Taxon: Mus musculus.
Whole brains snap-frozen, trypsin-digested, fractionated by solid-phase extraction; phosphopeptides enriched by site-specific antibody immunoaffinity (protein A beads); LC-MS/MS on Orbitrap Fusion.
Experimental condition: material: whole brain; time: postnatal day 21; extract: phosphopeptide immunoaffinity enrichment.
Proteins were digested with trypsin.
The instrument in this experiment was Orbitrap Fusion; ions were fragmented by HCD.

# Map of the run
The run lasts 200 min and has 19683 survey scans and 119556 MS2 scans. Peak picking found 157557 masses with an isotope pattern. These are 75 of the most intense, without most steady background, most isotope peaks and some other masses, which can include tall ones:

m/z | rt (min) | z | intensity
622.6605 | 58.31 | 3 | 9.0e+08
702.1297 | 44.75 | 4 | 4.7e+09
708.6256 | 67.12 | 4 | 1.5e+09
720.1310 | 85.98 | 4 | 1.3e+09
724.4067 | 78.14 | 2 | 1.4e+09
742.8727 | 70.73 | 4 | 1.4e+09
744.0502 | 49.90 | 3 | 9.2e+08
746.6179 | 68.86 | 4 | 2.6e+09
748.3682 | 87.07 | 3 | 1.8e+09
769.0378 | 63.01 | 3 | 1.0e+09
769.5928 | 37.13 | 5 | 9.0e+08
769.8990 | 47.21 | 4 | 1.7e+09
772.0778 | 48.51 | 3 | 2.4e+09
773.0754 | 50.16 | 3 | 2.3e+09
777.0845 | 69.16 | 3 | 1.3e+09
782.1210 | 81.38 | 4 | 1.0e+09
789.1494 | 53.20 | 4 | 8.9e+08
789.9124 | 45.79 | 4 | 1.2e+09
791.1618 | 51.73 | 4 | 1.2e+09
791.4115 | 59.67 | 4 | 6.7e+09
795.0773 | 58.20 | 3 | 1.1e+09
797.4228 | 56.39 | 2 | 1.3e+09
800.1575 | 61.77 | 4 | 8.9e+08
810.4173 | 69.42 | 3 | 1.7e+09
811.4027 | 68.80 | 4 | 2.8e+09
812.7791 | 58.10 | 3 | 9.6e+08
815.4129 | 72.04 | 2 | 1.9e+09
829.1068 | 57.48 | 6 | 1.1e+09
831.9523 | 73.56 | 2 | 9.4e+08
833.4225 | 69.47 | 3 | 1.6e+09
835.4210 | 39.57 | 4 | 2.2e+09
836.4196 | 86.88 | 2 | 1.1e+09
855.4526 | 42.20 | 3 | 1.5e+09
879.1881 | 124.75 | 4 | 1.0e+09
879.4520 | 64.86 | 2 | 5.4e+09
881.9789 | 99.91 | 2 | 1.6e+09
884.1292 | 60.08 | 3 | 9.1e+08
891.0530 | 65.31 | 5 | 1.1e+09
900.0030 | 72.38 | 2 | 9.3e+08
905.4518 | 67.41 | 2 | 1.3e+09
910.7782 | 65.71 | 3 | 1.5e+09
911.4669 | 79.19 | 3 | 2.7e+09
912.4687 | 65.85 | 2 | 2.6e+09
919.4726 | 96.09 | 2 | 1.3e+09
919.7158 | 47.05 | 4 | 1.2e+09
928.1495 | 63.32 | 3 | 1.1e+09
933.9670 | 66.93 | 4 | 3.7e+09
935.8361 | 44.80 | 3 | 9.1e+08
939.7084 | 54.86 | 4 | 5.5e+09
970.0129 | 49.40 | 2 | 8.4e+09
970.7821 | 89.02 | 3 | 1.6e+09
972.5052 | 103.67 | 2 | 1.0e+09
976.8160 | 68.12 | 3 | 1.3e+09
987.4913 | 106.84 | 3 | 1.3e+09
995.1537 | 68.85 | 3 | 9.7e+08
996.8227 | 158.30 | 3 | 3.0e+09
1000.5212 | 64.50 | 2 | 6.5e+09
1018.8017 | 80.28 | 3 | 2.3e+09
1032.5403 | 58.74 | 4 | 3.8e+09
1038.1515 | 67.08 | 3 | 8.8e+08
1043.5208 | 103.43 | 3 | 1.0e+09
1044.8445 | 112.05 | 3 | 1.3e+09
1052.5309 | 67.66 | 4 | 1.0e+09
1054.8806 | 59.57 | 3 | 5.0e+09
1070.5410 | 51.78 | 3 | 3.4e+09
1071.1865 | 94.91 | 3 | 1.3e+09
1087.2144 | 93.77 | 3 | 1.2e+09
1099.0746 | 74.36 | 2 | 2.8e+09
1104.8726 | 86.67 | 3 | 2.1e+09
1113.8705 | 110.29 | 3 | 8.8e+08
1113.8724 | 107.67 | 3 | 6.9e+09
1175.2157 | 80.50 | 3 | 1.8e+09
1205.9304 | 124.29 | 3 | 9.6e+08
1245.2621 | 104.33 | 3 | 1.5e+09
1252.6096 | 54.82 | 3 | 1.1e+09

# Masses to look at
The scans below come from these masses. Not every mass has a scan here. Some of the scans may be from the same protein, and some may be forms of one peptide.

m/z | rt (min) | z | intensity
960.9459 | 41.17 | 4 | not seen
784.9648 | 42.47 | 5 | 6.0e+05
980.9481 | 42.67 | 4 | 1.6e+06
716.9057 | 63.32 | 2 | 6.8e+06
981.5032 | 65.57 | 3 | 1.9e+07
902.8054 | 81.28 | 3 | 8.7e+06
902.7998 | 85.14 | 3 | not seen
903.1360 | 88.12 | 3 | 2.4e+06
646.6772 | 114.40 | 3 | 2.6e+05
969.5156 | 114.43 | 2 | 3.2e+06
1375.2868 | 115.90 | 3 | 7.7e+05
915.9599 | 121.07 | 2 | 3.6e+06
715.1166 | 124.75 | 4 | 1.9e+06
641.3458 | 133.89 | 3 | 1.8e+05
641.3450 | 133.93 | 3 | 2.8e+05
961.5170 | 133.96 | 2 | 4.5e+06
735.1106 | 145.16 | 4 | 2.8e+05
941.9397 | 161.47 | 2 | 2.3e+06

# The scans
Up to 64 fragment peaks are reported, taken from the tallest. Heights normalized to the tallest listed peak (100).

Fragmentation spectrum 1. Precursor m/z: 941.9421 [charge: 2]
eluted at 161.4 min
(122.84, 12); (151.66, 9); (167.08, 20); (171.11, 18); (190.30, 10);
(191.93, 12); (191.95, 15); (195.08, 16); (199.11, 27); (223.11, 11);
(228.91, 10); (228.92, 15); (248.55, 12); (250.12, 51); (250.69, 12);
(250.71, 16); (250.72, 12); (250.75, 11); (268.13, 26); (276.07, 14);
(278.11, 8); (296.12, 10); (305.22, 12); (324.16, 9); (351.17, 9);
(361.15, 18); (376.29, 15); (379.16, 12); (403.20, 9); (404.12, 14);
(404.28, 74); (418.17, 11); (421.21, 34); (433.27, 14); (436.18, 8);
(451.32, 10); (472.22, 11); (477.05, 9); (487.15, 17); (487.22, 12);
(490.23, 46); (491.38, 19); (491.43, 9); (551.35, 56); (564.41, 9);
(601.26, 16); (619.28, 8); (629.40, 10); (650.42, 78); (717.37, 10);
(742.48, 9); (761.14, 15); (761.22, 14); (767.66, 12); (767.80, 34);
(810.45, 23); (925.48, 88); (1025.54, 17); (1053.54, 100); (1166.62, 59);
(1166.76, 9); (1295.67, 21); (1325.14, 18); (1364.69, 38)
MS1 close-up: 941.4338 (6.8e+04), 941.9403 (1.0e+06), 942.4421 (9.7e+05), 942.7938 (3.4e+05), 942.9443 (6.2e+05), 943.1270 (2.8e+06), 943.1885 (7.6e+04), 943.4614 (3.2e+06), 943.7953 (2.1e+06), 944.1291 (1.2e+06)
Fragment matches: 171.11 [int. PT-CO], 199.11 [int. PT], 223.11 [y2+], 276.07 [int. C(+57.02)D], 305.22 [intact tag], 324.16 [y3+], 376.29 [a1+], 403.20 [y4-H2O+], 404.12 [int. C(+57.02)DQ], 404.28 [b1+], 421.21 [y4+], 490.23 [y5-H3PO4+], 551.35 [b2+], 619.28 [y6-H3PO4+], 650.42 [b3+], 810.45 [b4+], 925.48 [b5+], 1025.54 [a6+], 1053.54 [b6+], 1166.62 [b7+], 1295.67 [b8+], 1364.69 [b9-H3PO4+]
What it could be:
1. (+304.21)-VFVC(+57.02)DQLES(+79.97)PTGF: 99%
From: Calmin (Clmn, Q8C5W0)

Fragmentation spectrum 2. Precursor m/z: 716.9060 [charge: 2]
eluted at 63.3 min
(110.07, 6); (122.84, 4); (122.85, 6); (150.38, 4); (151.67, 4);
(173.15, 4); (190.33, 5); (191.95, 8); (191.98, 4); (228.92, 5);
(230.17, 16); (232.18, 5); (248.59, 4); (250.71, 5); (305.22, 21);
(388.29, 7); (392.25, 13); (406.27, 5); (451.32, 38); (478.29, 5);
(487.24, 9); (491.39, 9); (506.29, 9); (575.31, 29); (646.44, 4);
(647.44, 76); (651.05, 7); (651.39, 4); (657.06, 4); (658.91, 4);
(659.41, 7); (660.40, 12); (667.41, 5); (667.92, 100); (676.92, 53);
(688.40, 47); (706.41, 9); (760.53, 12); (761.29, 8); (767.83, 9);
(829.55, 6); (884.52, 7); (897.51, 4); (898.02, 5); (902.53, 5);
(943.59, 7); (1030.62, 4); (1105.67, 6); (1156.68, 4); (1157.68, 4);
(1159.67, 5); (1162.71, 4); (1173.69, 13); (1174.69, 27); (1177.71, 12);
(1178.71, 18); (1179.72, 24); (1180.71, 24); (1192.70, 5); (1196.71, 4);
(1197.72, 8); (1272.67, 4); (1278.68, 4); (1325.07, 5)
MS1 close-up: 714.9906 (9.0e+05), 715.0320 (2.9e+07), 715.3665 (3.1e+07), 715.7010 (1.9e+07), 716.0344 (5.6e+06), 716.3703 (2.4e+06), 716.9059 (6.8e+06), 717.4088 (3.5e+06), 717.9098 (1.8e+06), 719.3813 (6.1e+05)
Fragment matches: 305.22 [intact tag], 392.25 [b1+], 451.32 [y1+], 478.29 [a2+], 506.29 [b2+], 575.31 [b3-H3PO4+], 647.44 [y3+], 667.92 [p-H3PO4++], 688.40 [b4-H3PO4+], 760.53 [y4+], 829.55 [y5-H3PO4+], 884.52 [b6-H3PO4+], 943.59 [y6-H3PO4+]
What it could be:
1. (+304.21)-SNS(+79.97)LPVK(+304.21): 80%
2. other: 20%
From: Calmin (Clmn, Q8C5W0), if the peptide is right

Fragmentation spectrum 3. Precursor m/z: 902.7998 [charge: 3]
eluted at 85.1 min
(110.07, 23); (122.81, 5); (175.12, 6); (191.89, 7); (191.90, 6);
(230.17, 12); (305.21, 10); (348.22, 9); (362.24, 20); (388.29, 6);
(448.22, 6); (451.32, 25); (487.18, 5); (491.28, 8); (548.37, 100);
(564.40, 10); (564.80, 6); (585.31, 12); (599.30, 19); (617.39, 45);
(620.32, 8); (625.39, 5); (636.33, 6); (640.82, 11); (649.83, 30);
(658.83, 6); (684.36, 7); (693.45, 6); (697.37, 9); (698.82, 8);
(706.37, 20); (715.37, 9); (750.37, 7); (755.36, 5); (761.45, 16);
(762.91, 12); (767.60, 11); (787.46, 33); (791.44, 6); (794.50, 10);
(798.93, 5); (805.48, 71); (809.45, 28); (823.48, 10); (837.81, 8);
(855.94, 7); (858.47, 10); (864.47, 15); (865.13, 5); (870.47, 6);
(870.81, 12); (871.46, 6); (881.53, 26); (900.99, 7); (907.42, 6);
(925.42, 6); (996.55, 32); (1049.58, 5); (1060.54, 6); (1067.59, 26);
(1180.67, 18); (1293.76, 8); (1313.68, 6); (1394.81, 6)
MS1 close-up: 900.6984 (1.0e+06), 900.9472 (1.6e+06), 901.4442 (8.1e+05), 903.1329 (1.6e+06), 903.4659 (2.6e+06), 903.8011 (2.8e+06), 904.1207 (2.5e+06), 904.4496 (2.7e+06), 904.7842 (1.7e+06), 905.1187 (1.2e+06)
Fragment matches: 110.07 [H immonium], 305.21 [intact tag], 362.24 [b1+], 451.32 [y1+], 564.40 [y2+], 658.83 [b11-H3PO4++], 693.45 [y3+], 698.82 [b11-H2O++], 715.37 [b12-H3PO4++], 755.36 [b12-H2O++], 794.50 [y4+], 809.45 [b6-H3PO4+], 881.53 [y5+], 907.42 [b6+], 1049.58 [y7-NH3+]
What it could be:
1. (+304.21)-GPPPSS(+79.97)PGDHTLLANSTELK(+304.21): 60%
2. (+304.21)-GPPPS(+79.97)SPGDHTLLANSTELK(+304.21): 30%
The fragments leave the site open.
From: Calmin (Clmn, Q8C5W0)

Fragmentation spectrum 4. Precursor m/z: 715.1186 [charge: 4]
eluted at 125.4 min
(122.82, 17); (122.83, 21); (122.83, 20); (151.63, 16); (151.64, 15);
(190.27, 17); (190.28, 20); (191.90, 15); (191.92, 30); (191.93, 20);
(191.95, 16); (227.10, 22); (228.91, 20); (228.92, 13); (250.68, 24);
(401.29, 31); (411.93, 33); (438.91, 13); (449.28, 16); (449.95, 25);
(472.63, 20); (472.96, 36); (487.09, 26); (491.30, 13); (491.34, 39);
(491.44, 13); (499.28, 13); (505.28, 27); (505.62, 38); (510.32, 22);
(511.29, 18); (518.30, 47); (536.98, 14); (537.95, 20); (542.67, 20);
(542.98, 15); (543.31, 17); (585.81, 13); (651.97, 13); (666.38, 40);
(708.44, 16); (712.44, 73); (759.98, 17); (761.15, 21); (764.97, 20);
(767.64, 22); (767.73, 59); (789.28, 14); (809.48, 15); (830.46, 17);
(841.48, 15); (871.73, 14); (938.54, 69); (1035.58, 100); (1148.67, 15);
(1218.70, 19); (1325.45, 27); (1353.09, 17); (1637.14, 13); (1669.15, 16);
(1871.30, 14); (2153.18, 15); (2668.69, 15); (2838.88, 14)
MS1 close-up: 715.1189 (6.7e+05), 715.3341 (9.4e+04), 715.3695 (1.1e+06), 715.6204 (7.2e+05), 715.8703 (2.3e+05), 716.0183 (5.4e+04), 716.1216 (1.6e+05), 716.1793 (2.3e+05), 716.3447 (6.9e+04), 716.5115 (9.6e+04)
Fragment matches: 401.29 [y3+], 518.30 [y9++], 712.44 [y6+], 841.48 [y7+], 938.54 [y8+], 1035.58 [y9+], 1148.67 [y10+]
What it could be:
1. (+304.21)-K(+304.21)TS(+79.97)RST(+79.97)LS(+79.97)LPPEPVDIIR: 20%
2. (+304.21)-K(+304.21)TSRS(+79.97)T(+79.97)LS(+79.97)LPPEPVDIIR: 20%
3. (+304.21)-K(+304.21)TS(+79.97)RS(+79.97)TLS(+79.97)LPPEPVDIIR: 15%
4. (+304.21)-K(+304.21)T(+79.97)SRST(+79.97)LS(+79.97)LPPEPVDIIR: 10%
5. other: 35%
The fragments leave the site open.
From: Potassium voltage-gated channel subfamily B member 2 (Kcnb2, A6H8H5), if the peptide is right

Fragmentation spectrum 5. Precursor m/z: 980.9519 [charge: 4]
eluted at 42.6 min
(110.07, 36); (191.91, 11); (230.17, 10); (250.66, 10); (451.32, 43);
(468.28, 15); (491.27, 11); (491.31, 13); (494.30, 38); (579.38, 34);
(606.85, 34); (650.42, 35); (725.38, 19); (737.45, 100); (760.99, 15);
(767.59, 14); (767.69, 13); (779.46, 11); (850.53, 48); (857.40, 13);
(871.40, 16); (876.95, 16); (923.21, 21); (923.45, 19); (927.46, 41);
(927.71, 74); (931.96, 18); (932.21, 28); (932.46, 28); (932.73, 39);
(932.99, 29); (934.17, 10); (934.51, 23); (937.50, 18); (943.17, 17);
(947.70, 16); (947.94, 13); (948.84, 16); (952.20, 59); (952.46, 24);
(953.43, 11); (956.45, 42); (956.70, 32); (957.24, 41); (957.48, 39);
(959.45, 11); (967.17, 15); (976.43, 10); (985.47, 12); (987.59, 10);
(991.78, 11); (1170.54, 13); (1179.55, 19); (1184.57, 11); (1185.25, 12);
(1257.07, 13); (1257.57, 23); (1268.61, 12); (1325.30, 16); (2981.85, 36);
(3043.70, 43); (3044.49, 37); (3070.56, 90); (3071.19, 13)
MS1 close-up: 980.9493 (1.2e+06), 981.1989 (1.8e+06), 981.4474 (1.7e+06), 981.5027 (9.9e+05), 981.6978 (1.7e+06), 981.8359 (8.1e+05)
Fragment matches: 110.07 [H immonium], 451.32 [y1+], 468.28 [b1+], 494.30 [y6++], 579.38 [y2+], 606.85 [y8++], 650.42 [y3+], 725.38 [b3+], 737.45 [y4+], 850.53 [y5+], 956.45 [p-H3PO4++++], 956.70 [p-H3PO4++++ isotope], 976.43 [b13++], 985.47 [y15++], 987.59 [y6+], 1268.61 [b8+]
What it could be:
1. (+304.21)-YQEVSQNDS(+79.97)HEHLNNTSSSS(+79.97)PQHLSAQK(+304.21): 20%
2. (+304.21)-YQEVSQNDS(+79.97)HEHLNNTS(+79.97)SSSPQHLSAQK(+304.21): 10%
3. (+304.21)-YQEVSQNDS(+79.97)HEHLNNTSS(+79.97)SSPQHLSAQK(+304.21): 10%
4. (+304.21)-YQEVSQNDS(+79.97)HEHLNNTSSS(+79.97)SPQHLSAQK(+304.21): 10%
5. other: 50%
The fragments leave the site open.
From: Potassium voltage-gated channel subfamily B member 2 (Kcnb2, A6H8H5), if the peptide is right

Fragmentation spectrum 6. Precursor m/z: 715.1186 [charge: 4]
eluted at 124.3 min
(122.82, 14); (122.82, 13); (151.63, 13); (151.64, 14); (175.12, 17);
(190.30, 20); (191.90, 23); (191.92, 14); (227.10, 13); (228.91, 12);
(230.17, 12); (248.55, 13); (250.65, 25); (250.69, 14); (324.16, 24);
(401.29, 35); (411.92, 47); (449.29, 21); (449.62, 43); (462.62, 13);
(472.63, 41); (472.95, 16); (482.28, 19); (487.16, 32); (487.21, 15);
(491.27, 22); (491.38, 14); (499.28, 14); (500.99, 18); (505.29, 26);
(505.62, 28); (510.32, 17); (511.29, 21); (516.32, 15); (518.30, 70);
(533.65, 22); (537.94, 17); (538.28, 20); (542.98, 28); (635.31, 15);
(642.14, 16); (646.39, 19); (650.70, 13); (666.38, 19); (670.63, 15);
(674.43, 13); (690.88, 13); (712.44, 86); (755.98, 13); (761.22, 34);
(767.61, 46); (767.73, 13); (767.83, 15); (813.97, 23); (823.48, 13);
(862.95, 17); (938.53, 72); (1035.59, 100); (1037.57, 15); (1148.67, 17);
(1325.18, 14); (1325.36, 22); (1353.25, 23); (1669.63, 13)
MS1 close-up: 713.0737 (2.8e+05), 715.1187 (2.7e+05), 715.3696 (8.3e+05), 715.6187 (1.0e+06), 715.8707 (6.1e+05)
Fragment matches: 175.12 [y1+], 324.16 [int. PPE], 401.29 [y3+], 518.30 [y9++], 635.31 [int. PPEPVD], 712.44 [y6+], 823.48 [y7-H2O+], 862.95 [b9-H3PO4++], 938.53 [y8+], 1035.59 [y9+], 1148.67 [y10+]
What it could be:
1. (+304.21)-K(+304.21)TS(+79.97)RS(+79.97)TLS(+79.97)LPPEPVDIIR: 20%
2. (+304.21)-K(+304.21)TS(+79.97)RST(+79.97)LS(+79.97)LPPEPVDIIR: 15%
3. (+304.21)-K(+304.21)TSRS(+79.97)T(+79.97)LS(+79.97)LPPEPVDIIR: 15%
4. (+304.21)-K(+304.21)T(+79.97)SRS(+79.97)TLS(+79.97)LPPEPVDIIR: 10%
5. other: 40%
The fragments leave the site open.
From: Potassium voltage-gated channel subfamily B member 2 (Kcnb2, A6H8H5), if the peptide is right

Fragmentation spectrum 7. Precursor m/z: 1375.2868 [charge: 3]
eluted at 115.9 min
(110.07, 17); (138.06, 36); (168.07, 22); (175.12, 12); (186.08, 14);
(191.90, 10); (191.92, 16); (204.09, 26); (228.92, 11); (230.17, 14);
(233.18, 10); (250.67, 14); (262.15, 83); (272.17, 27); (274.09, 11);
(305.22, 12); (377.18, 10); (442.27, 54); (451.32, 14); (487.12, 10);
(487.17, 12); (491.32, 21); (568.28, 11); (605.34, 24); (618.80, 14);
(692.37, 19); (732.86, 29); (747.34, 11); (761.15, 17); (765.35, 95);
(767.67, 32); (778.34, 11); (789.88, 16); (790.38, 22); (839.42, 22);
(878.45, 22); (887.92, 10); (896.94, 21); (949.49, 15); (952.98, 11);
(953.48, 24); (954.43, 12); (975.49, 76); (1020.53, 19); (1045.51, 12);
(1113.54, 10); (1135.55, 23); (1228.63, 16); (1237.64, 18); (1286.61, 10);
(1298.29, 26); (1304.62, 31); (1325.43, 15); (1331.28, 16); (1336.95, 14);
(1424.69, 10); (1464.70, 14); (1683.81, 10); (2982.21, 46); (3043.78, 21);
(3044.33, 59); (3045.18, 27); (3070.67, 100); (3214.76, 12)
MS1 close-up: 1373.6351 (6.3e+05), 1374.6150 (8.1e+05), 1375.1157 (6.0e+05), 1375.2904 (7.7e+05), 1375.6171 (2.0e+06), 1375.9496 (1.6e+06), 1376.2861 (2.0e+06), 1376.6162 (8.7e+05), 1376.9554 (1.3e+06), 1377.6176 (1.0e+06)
Fragment matches: 110.07 [H immonium], 175.12 [y1+], 262.15 [y2+], 305.22 [intact tag], 377.18 [y3+], 442.27 [b1+], 568.28 [b7++], 605.34 [b2+], 618.80 [b8++], 692.37 [b3+], 732.86 [b10++], 747.34 [y6-H2O+], 765.35 [y6+], 789.88 [b11++], 790.38 [b11++ isotope], 839.42 [b12++], 878.45 [b4+], 887.92 [b13-NH3++], 949.49 [b5+], 952.98 [b14++], 953.48 [b14++ isotope], 975.49 [y8+], 1020.53 [b6+], 1135.55 [b7+], 1464.70 [b10+]
What it could be:
1. (+304.21)-HYSWAADTLDNVNLVSS(+79.97)PVHSGC(+57.02)SS(+79.97)PLPQYDSR: 30%
2. (+304.21)-HYSWAADTLDNVNLVSSPVHS(+79.97)GC(+57.02)SS(+79.97)PLPQYDSR: 25%
3. (+304.21)-HYSWAADTLDNVNLVSSPVHSGC(+57.02)S(+79.97)S(+79.97)PLPQYDSR: 15%
4. (+304.21)-HYSWAADTLDNVNLVS(+79.97)SPVHSGC(+57.02)SS(+79.97)PLPQYDSR: 10%
5. other: 20%
The fragments leave the site open.
From: Ankyrin 3, epithelial (Ank3, S4R1U4), if the peptide is right

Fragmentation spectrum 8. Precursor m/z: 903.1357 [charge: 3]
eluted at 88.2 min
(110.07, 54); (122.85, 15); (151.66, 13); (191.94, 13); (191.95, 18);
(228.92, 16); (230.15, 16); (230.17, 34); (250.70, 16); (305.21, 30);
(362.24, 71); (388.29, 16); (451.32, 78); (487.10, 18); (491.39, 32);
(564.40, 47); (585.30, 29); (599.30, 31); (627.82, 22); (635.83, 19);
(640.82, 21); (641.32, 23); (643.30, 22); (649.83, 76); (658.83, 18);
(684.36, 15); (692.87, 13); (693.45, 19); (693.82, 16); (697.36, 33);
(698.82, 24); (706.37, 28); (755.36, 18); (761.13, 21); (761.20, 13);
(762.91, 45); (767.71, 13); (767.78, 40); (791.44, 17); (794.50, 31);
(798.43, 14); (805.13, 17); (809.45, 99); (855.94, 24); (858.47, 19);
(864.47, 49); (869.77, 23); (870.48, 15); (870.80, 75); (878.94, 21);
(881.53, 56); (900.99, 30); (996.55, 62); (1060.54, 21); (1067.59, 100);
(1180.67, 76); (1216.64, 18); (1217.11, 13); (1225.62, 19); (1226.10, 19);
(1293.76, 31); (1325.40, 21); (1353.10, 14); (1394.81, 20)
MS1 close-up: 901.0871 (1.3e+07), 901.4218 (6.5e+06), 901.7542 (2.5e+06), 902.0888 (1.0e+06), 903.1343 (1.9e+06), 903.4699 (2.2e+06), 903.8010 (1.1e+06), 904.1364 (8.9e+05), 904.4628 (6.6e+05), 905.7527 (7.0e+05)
Fragment matches: 110.07 [H immonium], 305.21 [intact tag], 362.24 [b1+], 451.32 [y1+], 564.40 [y2+], 658.83 [b11-H3PO4++], 693.45 [y3+], 698.82 [b11-H2O++], 755.36 [b12-H2O++], 794.50 [y4+], 809.45 [b6-H3PO4+], 870.48 [p-H3PO4+++], 881.53 [y5+], 900.99 [y14++], 996.55 [y6+], 1067.59 [y7+], 1180.67 [y8+], 1293.76 [y9+], 1394.81 [y10+]
What it could be:
1. (+304.21)-GPPPSS(+79.97)PGDHTLLAN(+0.98)STELK(+304.21): 90%
From: Calmin (Clmn, Q8C5W0)

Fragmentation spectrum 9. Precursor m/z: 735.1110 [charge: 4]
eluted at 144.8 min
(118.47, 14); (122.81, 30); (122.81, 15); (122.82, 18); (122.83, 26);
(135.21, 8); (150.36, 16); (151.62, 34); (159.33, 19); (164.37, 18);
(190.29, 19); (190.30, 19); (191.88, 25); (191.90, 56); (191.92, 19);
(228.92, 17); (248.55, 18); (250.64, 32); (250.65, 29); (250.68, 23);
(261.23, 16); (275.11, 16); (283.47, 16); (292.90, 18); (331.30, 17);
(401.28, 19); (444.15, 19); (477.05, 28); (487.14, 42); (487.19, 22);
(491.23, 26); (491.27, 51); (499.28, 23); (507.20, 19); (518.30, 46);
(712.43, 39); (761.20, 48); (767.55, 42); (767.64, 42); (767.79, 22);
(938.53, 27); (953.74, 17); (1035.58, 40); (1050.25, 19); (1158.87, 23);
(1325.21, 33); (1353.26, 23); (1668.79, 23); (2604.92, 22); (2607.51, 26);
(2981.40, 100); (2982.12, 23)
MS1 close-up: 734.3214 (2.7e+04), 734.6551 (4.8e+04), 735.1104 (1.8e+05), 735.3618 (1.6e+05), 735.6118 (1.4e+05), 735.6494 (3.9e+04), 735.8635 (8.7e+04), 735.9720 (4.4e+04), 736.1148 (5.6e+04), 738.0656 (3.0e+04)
Fragment matches: 401.28 [y3+], 518.30 [y9++], 712.43 [y6+], 938.53 [y8+], 1035.58 [y9+]
What it could be:
1. (+304.21)-K(+304.21)TS(+79.97)RS(+79.97)T(+79.97)LS(+79.97)LPPEPVDIIR: 20%
2. (+304.21)-K(+304.21)T(+79.97)S(+79.97)RS(+79.97)TLS(+79.97)LPPEPVDIIR: 15%
3. (+304.21)-K(+304.21)T(+79.97)SRS(+79.97)T(+79.97)LS(+79.97)LPPEPVDIIR: 10%
4. (+304.21)-K(+304.21)T(+79.97)S(+79.97)RST(+79.97)LS(+79.97)LPPEPVDIIR: 10%
5. other: 45%
The fragments leave the site open.
From: Potassium voltage-gated channel subfamily B member 2 (Kcnb2, A6H8H5), if the peptide is right

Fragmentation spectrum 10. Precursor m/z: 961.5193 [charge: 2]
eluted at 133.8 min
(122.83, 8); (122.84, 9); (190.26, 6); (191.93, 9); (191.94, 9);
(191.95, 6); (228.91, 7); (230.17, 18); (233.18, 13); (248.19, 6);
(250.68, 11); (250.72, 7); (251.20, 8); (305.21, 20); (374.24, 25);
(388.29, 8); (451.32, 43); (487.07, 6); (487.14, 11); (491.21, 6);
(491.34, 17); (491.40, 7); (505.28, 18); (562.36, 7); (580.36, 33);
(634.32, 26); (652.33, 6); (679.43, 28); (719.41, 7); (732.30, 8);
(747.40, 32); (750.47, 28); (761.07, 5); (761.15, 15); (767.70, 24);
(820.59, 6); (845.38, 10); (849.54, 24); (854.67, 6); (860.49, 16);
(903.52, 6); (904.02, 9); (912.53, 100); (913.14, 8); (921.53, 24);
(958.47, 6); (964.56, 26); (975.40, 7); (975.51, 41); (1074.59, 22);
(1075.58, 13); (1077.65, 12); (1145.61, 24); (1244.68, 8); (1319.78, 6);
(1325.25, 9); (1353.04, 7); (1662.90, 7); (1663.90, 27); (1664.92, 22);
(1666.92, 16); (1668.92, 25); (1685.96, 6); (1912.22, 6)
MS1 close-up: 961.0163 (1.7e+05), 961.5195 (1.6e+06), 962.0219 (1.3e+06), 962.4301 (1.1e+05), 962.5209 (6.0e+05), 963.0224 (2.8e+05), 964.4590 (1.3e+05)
Fragment matches: 305.21 [intact tag], 451.32 [y1+], 505.28 [b2-H3PO4+], 562.36 [y2-H2O+], 580.36 [y2+], 634.32 [b3-H3PO4+], 679.43 [y3+], 732.30 [b3+], 747.40 [b4-H3PO4+], 750.47 [y4+], 845.38 [b4+], 849.54 [y5+], 860.49 [b5-H3PO4+], 912.53 [p-H3PO4++], 958.47 [b5+], 964.56 [y6+], 975.51 [b6-H3PO4+], 1074.59 [b7-H3PO4+], 1077.65 [y7+], 1145.61 [b8-H3PO4+], 1244.68 [b9-H3PO4+], 1319.78 [y9+]
What it could be:
1. (+304.21)-S(+79.97)MELIDVAVEK(+304.21): 99%
From: Potassium voltage-gated channel subfamily B member 2 (Kcnb2, A6H8H5)

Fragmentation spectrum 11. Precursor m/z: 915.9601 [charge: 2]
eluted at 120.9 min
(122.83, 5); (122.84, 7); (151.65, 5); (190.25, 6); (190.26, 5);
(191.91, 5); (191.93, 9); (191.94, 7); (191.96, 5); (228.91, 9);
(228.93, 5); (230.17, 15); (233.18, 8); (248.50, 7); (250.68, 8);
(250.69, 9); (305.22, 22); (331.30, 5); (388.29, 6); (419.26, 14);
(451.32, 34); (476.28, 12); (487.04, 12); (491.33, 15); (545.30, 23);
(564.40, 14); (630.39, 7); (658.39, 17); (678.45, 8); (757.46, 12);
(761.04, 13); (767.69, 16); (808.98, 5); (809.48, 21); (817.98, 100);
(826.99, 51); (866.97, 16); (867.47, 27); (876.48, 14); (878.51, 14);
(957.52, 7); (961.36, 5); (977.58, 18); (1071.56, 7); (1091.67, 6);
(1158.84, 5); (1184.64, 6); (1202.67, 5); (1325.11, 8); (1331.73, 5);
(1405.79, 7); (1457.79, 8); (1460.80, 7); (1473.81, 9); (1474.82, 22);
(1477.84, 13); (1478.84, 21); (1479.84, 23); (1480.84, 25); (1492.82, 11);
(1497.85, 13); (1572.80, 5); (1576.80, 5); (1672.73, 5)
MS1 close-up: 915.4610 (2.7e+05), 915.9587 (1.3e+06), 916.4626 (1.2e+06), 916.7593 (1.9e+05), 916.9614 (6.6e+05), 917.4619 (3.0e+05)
Fragment matches: 305.22 [intact tag], 419.26 [b1+], 451.32 [y1+], 476.28 [b2+], 545.30 [b3-H3PO4+], 564.40 [y2+], 658.39 [b4-H3PO4+], 678.45 [y3+], 757.46 [b5-H3PO4+], 809.48 [y4+], 866.97 [p-H3PO4++], 867.47 [p-H3PO4++ isotope], 878.51 [y5-H3PO4+], 977.58 [y6-H3PO4+]
What it could be:
1. (+304.21)-NGS(+79.97)IVS(+79.97)MNLK(+304.21): 99%
From: Potassium voltage-gated channel subfamily B member 2 (Kcnb2, A6H8H5)

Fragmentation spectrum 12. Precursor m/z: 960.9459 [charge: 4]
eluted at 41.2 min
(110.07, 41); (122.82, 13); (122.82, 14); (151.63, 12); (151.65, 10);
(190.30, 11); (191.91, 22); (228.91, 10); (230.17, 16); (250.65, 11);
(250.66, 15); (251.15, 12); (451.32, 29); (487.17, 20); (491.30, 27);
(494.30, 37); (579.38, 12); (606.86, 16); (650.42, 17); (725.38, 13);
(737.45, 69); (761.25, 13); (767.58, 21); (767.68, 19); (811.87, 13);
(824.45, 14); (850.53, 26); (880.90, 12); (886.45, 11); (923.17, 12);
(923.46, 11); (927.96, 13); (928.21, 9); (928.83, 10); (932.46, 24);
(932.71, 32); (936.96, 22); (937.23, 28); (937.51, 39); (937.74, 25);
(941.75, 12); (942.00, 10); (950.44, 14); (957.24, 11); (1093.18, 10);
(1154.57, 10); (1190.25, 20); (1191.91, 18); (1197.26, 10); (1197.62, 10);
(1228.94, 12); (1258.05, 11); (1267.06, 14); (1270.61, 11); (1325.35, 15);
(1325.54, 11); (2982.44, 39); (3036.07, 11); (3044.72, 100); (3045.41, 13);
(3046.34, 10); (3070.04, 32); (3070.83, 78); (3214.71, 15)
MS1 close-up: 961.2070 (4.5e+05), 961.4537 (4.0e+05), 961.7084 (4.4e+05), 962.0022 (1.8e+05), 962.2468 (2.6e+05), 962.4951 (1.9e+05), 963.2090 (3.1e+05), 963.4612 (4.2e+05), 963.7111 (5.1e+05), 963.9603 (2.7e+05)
Fragment matches: 110.07 [H immonium], 451.32 [y1+], 494.30 [y6++], 579.38 [y2+], 606.86 [y8++], 650.42 [y3+], 725.38 [b3+], 737.45 [y4+], 824.45 [b4+], 850.53 [y5+]
What it could be:
1. (+304.21)-YQEVS(+79.97)QNDSHEHLNNTSSSSPQHLSAQK(+304.21): 35%
2. (+304.21)-YQEVSQNDSHEHLNNTSSSS(+79.97)PQHLSAQK(+304.21): 15%
3. (+304.21)-YQEVSQNDS(+79.97)HEHLNNTSSSSPQHLSAQK(+304.21): 15%
4. (+304.21)-YQEVSQNDSHEHLNNTS(+79.97)SSSPQHLSAQK(+304.21): 5%
5. other: 30%
The fragments leave the site open.
From: Potassium voltage-gated channel subfamily B member 2 (Kcnb2, A6H8H5), if the peptide is right

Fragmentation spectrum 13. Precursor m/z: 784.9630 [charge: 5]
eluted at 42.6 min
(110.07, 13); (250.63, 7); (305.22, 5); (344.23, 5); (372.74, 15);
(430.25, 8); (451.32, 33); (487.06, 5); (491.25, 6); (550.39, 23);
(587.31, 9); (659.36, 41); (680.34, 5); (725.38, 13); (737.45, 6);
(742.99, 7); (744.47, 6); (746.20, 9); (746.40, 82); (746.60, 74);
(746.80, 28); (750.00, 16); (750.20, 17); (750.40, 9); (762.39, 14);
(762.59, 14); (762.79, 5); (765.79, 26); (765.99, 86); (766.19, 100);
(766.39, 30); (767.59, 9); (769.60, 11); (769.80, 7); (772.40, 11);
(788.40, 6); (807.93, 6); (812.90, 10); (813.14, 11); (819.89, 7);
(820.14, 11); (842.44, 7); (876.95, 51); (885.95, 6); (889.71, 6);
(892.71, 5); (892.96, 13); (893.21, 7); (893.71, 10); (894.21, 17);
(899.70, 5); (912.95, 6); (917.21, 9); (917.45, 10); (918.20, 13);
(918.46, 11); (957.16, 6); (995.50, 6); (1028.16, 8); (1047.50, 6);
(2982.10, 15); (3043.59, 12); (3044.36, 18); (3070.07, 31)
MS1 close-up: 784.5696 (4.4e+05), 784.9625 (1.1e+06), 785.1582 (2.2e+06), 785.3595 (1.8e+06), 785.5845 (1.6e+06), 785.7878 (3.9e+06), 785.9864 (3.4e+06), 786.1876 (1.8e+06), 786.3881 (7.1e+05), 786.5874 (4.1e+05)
Fragment matches: none made
What it could be: no confident match

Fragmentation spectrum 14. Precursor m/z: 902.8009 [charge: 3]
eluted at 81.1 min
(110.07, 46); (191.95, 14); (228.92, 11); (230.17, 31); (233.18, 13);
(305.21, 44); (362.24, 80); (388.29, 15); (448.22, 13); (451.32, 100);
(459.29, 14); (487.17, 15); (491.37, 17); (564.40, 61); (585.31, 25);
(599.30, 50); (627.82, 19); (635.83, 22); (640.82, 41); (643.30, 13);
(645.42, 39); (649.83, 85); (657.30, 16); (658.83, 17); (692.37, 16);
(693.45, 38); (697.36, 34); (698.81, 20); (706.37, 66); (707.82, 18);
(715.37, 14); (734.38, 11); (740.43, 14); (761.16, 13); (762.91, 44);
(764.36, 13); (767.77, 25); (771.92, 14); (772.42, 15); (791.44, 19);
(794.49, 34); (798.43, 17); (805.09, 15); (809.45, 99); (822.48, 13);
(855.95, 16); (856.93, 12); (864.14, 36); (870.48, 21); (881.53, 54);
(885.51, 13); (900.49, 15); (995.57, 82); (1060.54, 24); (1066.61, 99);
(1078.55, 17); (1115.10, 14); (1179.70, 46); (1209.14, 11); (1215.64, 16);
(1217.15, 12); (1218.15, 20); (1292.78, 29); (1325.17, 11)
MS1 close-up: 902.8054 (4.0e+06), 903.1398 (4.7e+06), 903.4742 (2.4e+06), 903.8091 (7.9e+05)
Relative to scan 8, the neutral mass is about 1.00 Da lighter. Shared peaks include scan 8's b1+, y1+, y2+, y3+, y4+ and y5+. Shifted by that mass, divided by the ion's charge: that scan's y7+ to 1066.61, y9+ to 1292.78, y14++ to 900.49.
Fragment matches: 110.07 [H immonium], 305.21 [intact tag], 362.24 [b1+], 451.32 [y1+], 459.29 [b2+], 564.40 [y2+], 657.30 [b10++], 658.83 [b11-H3PO4++], 693.45 [y3+], 698.81 [b11-H2O++], 707.82 [b11++], 715.37 [b12-H3PO4++], 740.43 [b5+], 764.36 [b12++], 771.92 [b13-H3PO4++], 772.42 [b13-H3PO4++ isotope], 794.49 [y4+], 809.45 [b6-H3PO4+], 881.53 [y5+], 900.49 [y14++], 995.57 [y6+], 1066.61 [y7+], 1078.55 [b9-H3PO4+], 1179.70 [y8+], 1292.78 [y9+]
What it could be:
1. (+304.21)-GPPPSS(+79.97)PGDHTLLANSTELK(+304.21): 98%
From: Calmin (Clmn, Q8C5W0)

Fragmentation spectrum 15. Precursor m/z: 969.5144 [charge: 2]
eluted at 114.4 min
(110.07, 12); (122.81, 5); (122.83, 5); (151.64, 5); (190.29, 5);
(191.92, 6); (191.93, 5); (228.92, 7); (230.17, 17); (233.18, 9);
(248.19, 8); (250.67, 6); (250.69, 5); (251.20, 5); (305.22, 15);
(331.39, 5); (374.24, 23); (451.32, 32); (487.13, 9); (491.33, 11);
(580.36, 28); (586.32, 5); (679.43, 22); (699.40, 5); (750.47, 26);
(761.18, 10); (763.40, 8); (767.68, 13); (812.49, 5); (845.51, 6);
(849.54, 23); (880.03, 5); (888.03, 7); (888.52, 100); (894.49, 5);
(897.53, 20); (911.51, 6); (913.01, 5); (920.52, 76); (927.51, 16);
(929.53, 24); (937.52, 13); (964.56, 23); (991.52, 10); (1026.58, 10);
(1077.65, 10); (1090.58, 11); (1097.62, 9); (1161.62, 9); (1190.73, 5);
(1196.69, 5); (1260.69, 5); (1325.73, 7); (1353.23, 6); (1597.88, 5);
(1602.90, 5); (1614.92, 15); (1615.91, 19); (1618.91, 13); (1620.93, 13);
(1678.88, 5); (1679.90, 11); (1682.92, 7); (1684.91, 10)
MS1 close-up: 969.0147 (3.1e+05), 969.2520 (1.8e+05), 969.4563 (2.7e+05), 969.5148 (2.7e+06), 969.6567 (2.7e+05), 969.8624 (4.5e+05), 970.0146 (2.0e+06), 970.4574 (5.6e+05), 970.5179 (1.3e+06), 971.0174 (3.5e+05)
Against scan 10, the neutral mass is about 15.99 Da heavier. Shared peaks include that scan's y1+, y2+, y3+, y4+, y5+, y6+ and y7+.
Fragment matches: 305.22 [intact tag], 451.32 [y1+], 580.36 [y2+], 679.43 [y3+], 750.47 [y4+], 763.40 [b4-H3PO4+], 849.54 [y5+], 920.52 [p-H3PO4++], 937.52 [p-CH4SO++], 964.56 [y6+], 991.52 [b6-H3PO4+], 1077.65 [y7+], 1090.58 [b7-H3PO4+], 1161.62 [b8-H3PO4+], 1190.73 [y8+], 1260.69 [b9-H3PO4+]
What it could be:
1. (+304.21)-S(+79.97)M(+15.99)ELIDVAVEK(+304.21): 99%
From: Potassium voltage-gated channel subfamily B member 2 (Kcnb2, A6H8H5)

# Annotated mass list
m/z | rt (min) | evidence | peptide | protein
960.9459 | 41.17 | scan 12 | (+304.21)-YQEVS(+79.97)QNDSHEHLNNTSSSSPQHLSAQK(+304.21) (only a guess) | Kcnb2, if the peptide is right
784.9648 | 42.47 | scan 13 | unassigned | -
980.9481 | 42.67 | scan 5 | (+304.21)-YQEVSQNDS(+79.97)HEHLNNTSSSS(+79.97)PQHLSAQK(+304.21) (only a guess) | Kcnb2, if the peptide is right
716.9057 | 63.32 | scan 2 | (+304.21)-SNS(+79.97)LPVK(+304.21) (uncertain) | Clmn, if the peptide is right
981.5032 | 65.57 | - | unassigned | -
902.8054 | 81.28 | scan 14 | (+304.21)-GPPPSS(+79.97)PGDHTLLANSTELK(+304.21) | Clmn
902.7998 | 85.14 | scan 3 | (+304.21)-GPPPSS(+79.97)PGDHTLLANSTELK(+304.21) (site uncertain) | Clmn
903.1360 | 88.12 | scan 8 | (+304.21)-GPPPSS(+79.97)PGDHTLLAN(+0.98)STELK(+304.21) | Clmn
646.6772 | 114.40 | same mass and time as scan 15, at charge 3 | (+304.21)-S(+79.97)M(+15.99)ELIDVAVEK(+304.21) | Kcnb2
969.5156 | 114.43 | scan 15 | (+304.21)-S(+79.97)M(+15.99)ELIDVAVEK(+304.21) | Kcnb2
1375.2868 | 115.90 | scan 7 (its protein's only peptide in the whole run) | (+304.21)-HYSWAADTLDNVNLVSS(+79.97)PVHSGC(+57.02)SS(+79.97)PLPQYDSR (only a guess) | Ank3, if the peptide is right (rests on one peptide)
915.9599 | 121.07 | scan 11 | (+304.21)-NGS(+79.97)IVS(+79.97)MNLK(+304.21) | Kcnb2
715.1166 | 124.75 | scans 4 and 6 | (+304.21)-K(+304.21)TS(+79.97)RST(+79.97)LS(+79.97)LPPEPVDIIR (only a guess) | Kcnb2, if the peptide is right
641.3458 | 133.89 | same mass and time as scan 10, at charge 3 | (+304.21)-S(+79.97)MELIDVAVEK(+304.21) | Kcnb2
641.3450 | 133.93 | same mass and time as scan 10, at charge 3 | (+304.21)-S(+79.97)MELIDVAVEK(+304.21) | Kcnb2
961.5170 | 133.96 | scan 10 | (+304.21)-S(+79.97)MELIDVAVEK(+304.21) | Kcnb2
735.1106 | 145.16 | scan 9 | (+304.21)-K(+304.21)TS(+79.97)RS(+79.97)T(+79.97)LS(+79.97)LPPEPVDIIR (only a guess) | Kcnb2, if the peptide is right
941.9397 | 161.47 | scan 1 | (+304.21)-VFVC(+57.02)DQLES(+79.97)PTGF | Clmn

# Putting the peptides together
- Scans 1, 3, 8 and 14: 2 peptides of Calmin (Clmn, Q8C5W0). These scans cover residues 350-362 and 532-551 of its 1052 residues. Scan 2 may belong here too.
- Scans 10, 11 and 15: 2 peptides of Potassium voltage-gated channel subfamily B member 2 (Kcnb2, A6H8H5). These scans cover residues 446-455 and 461-471 of its 907 residues. Scans 4, 5, 6, 9 and 12 may belong here too.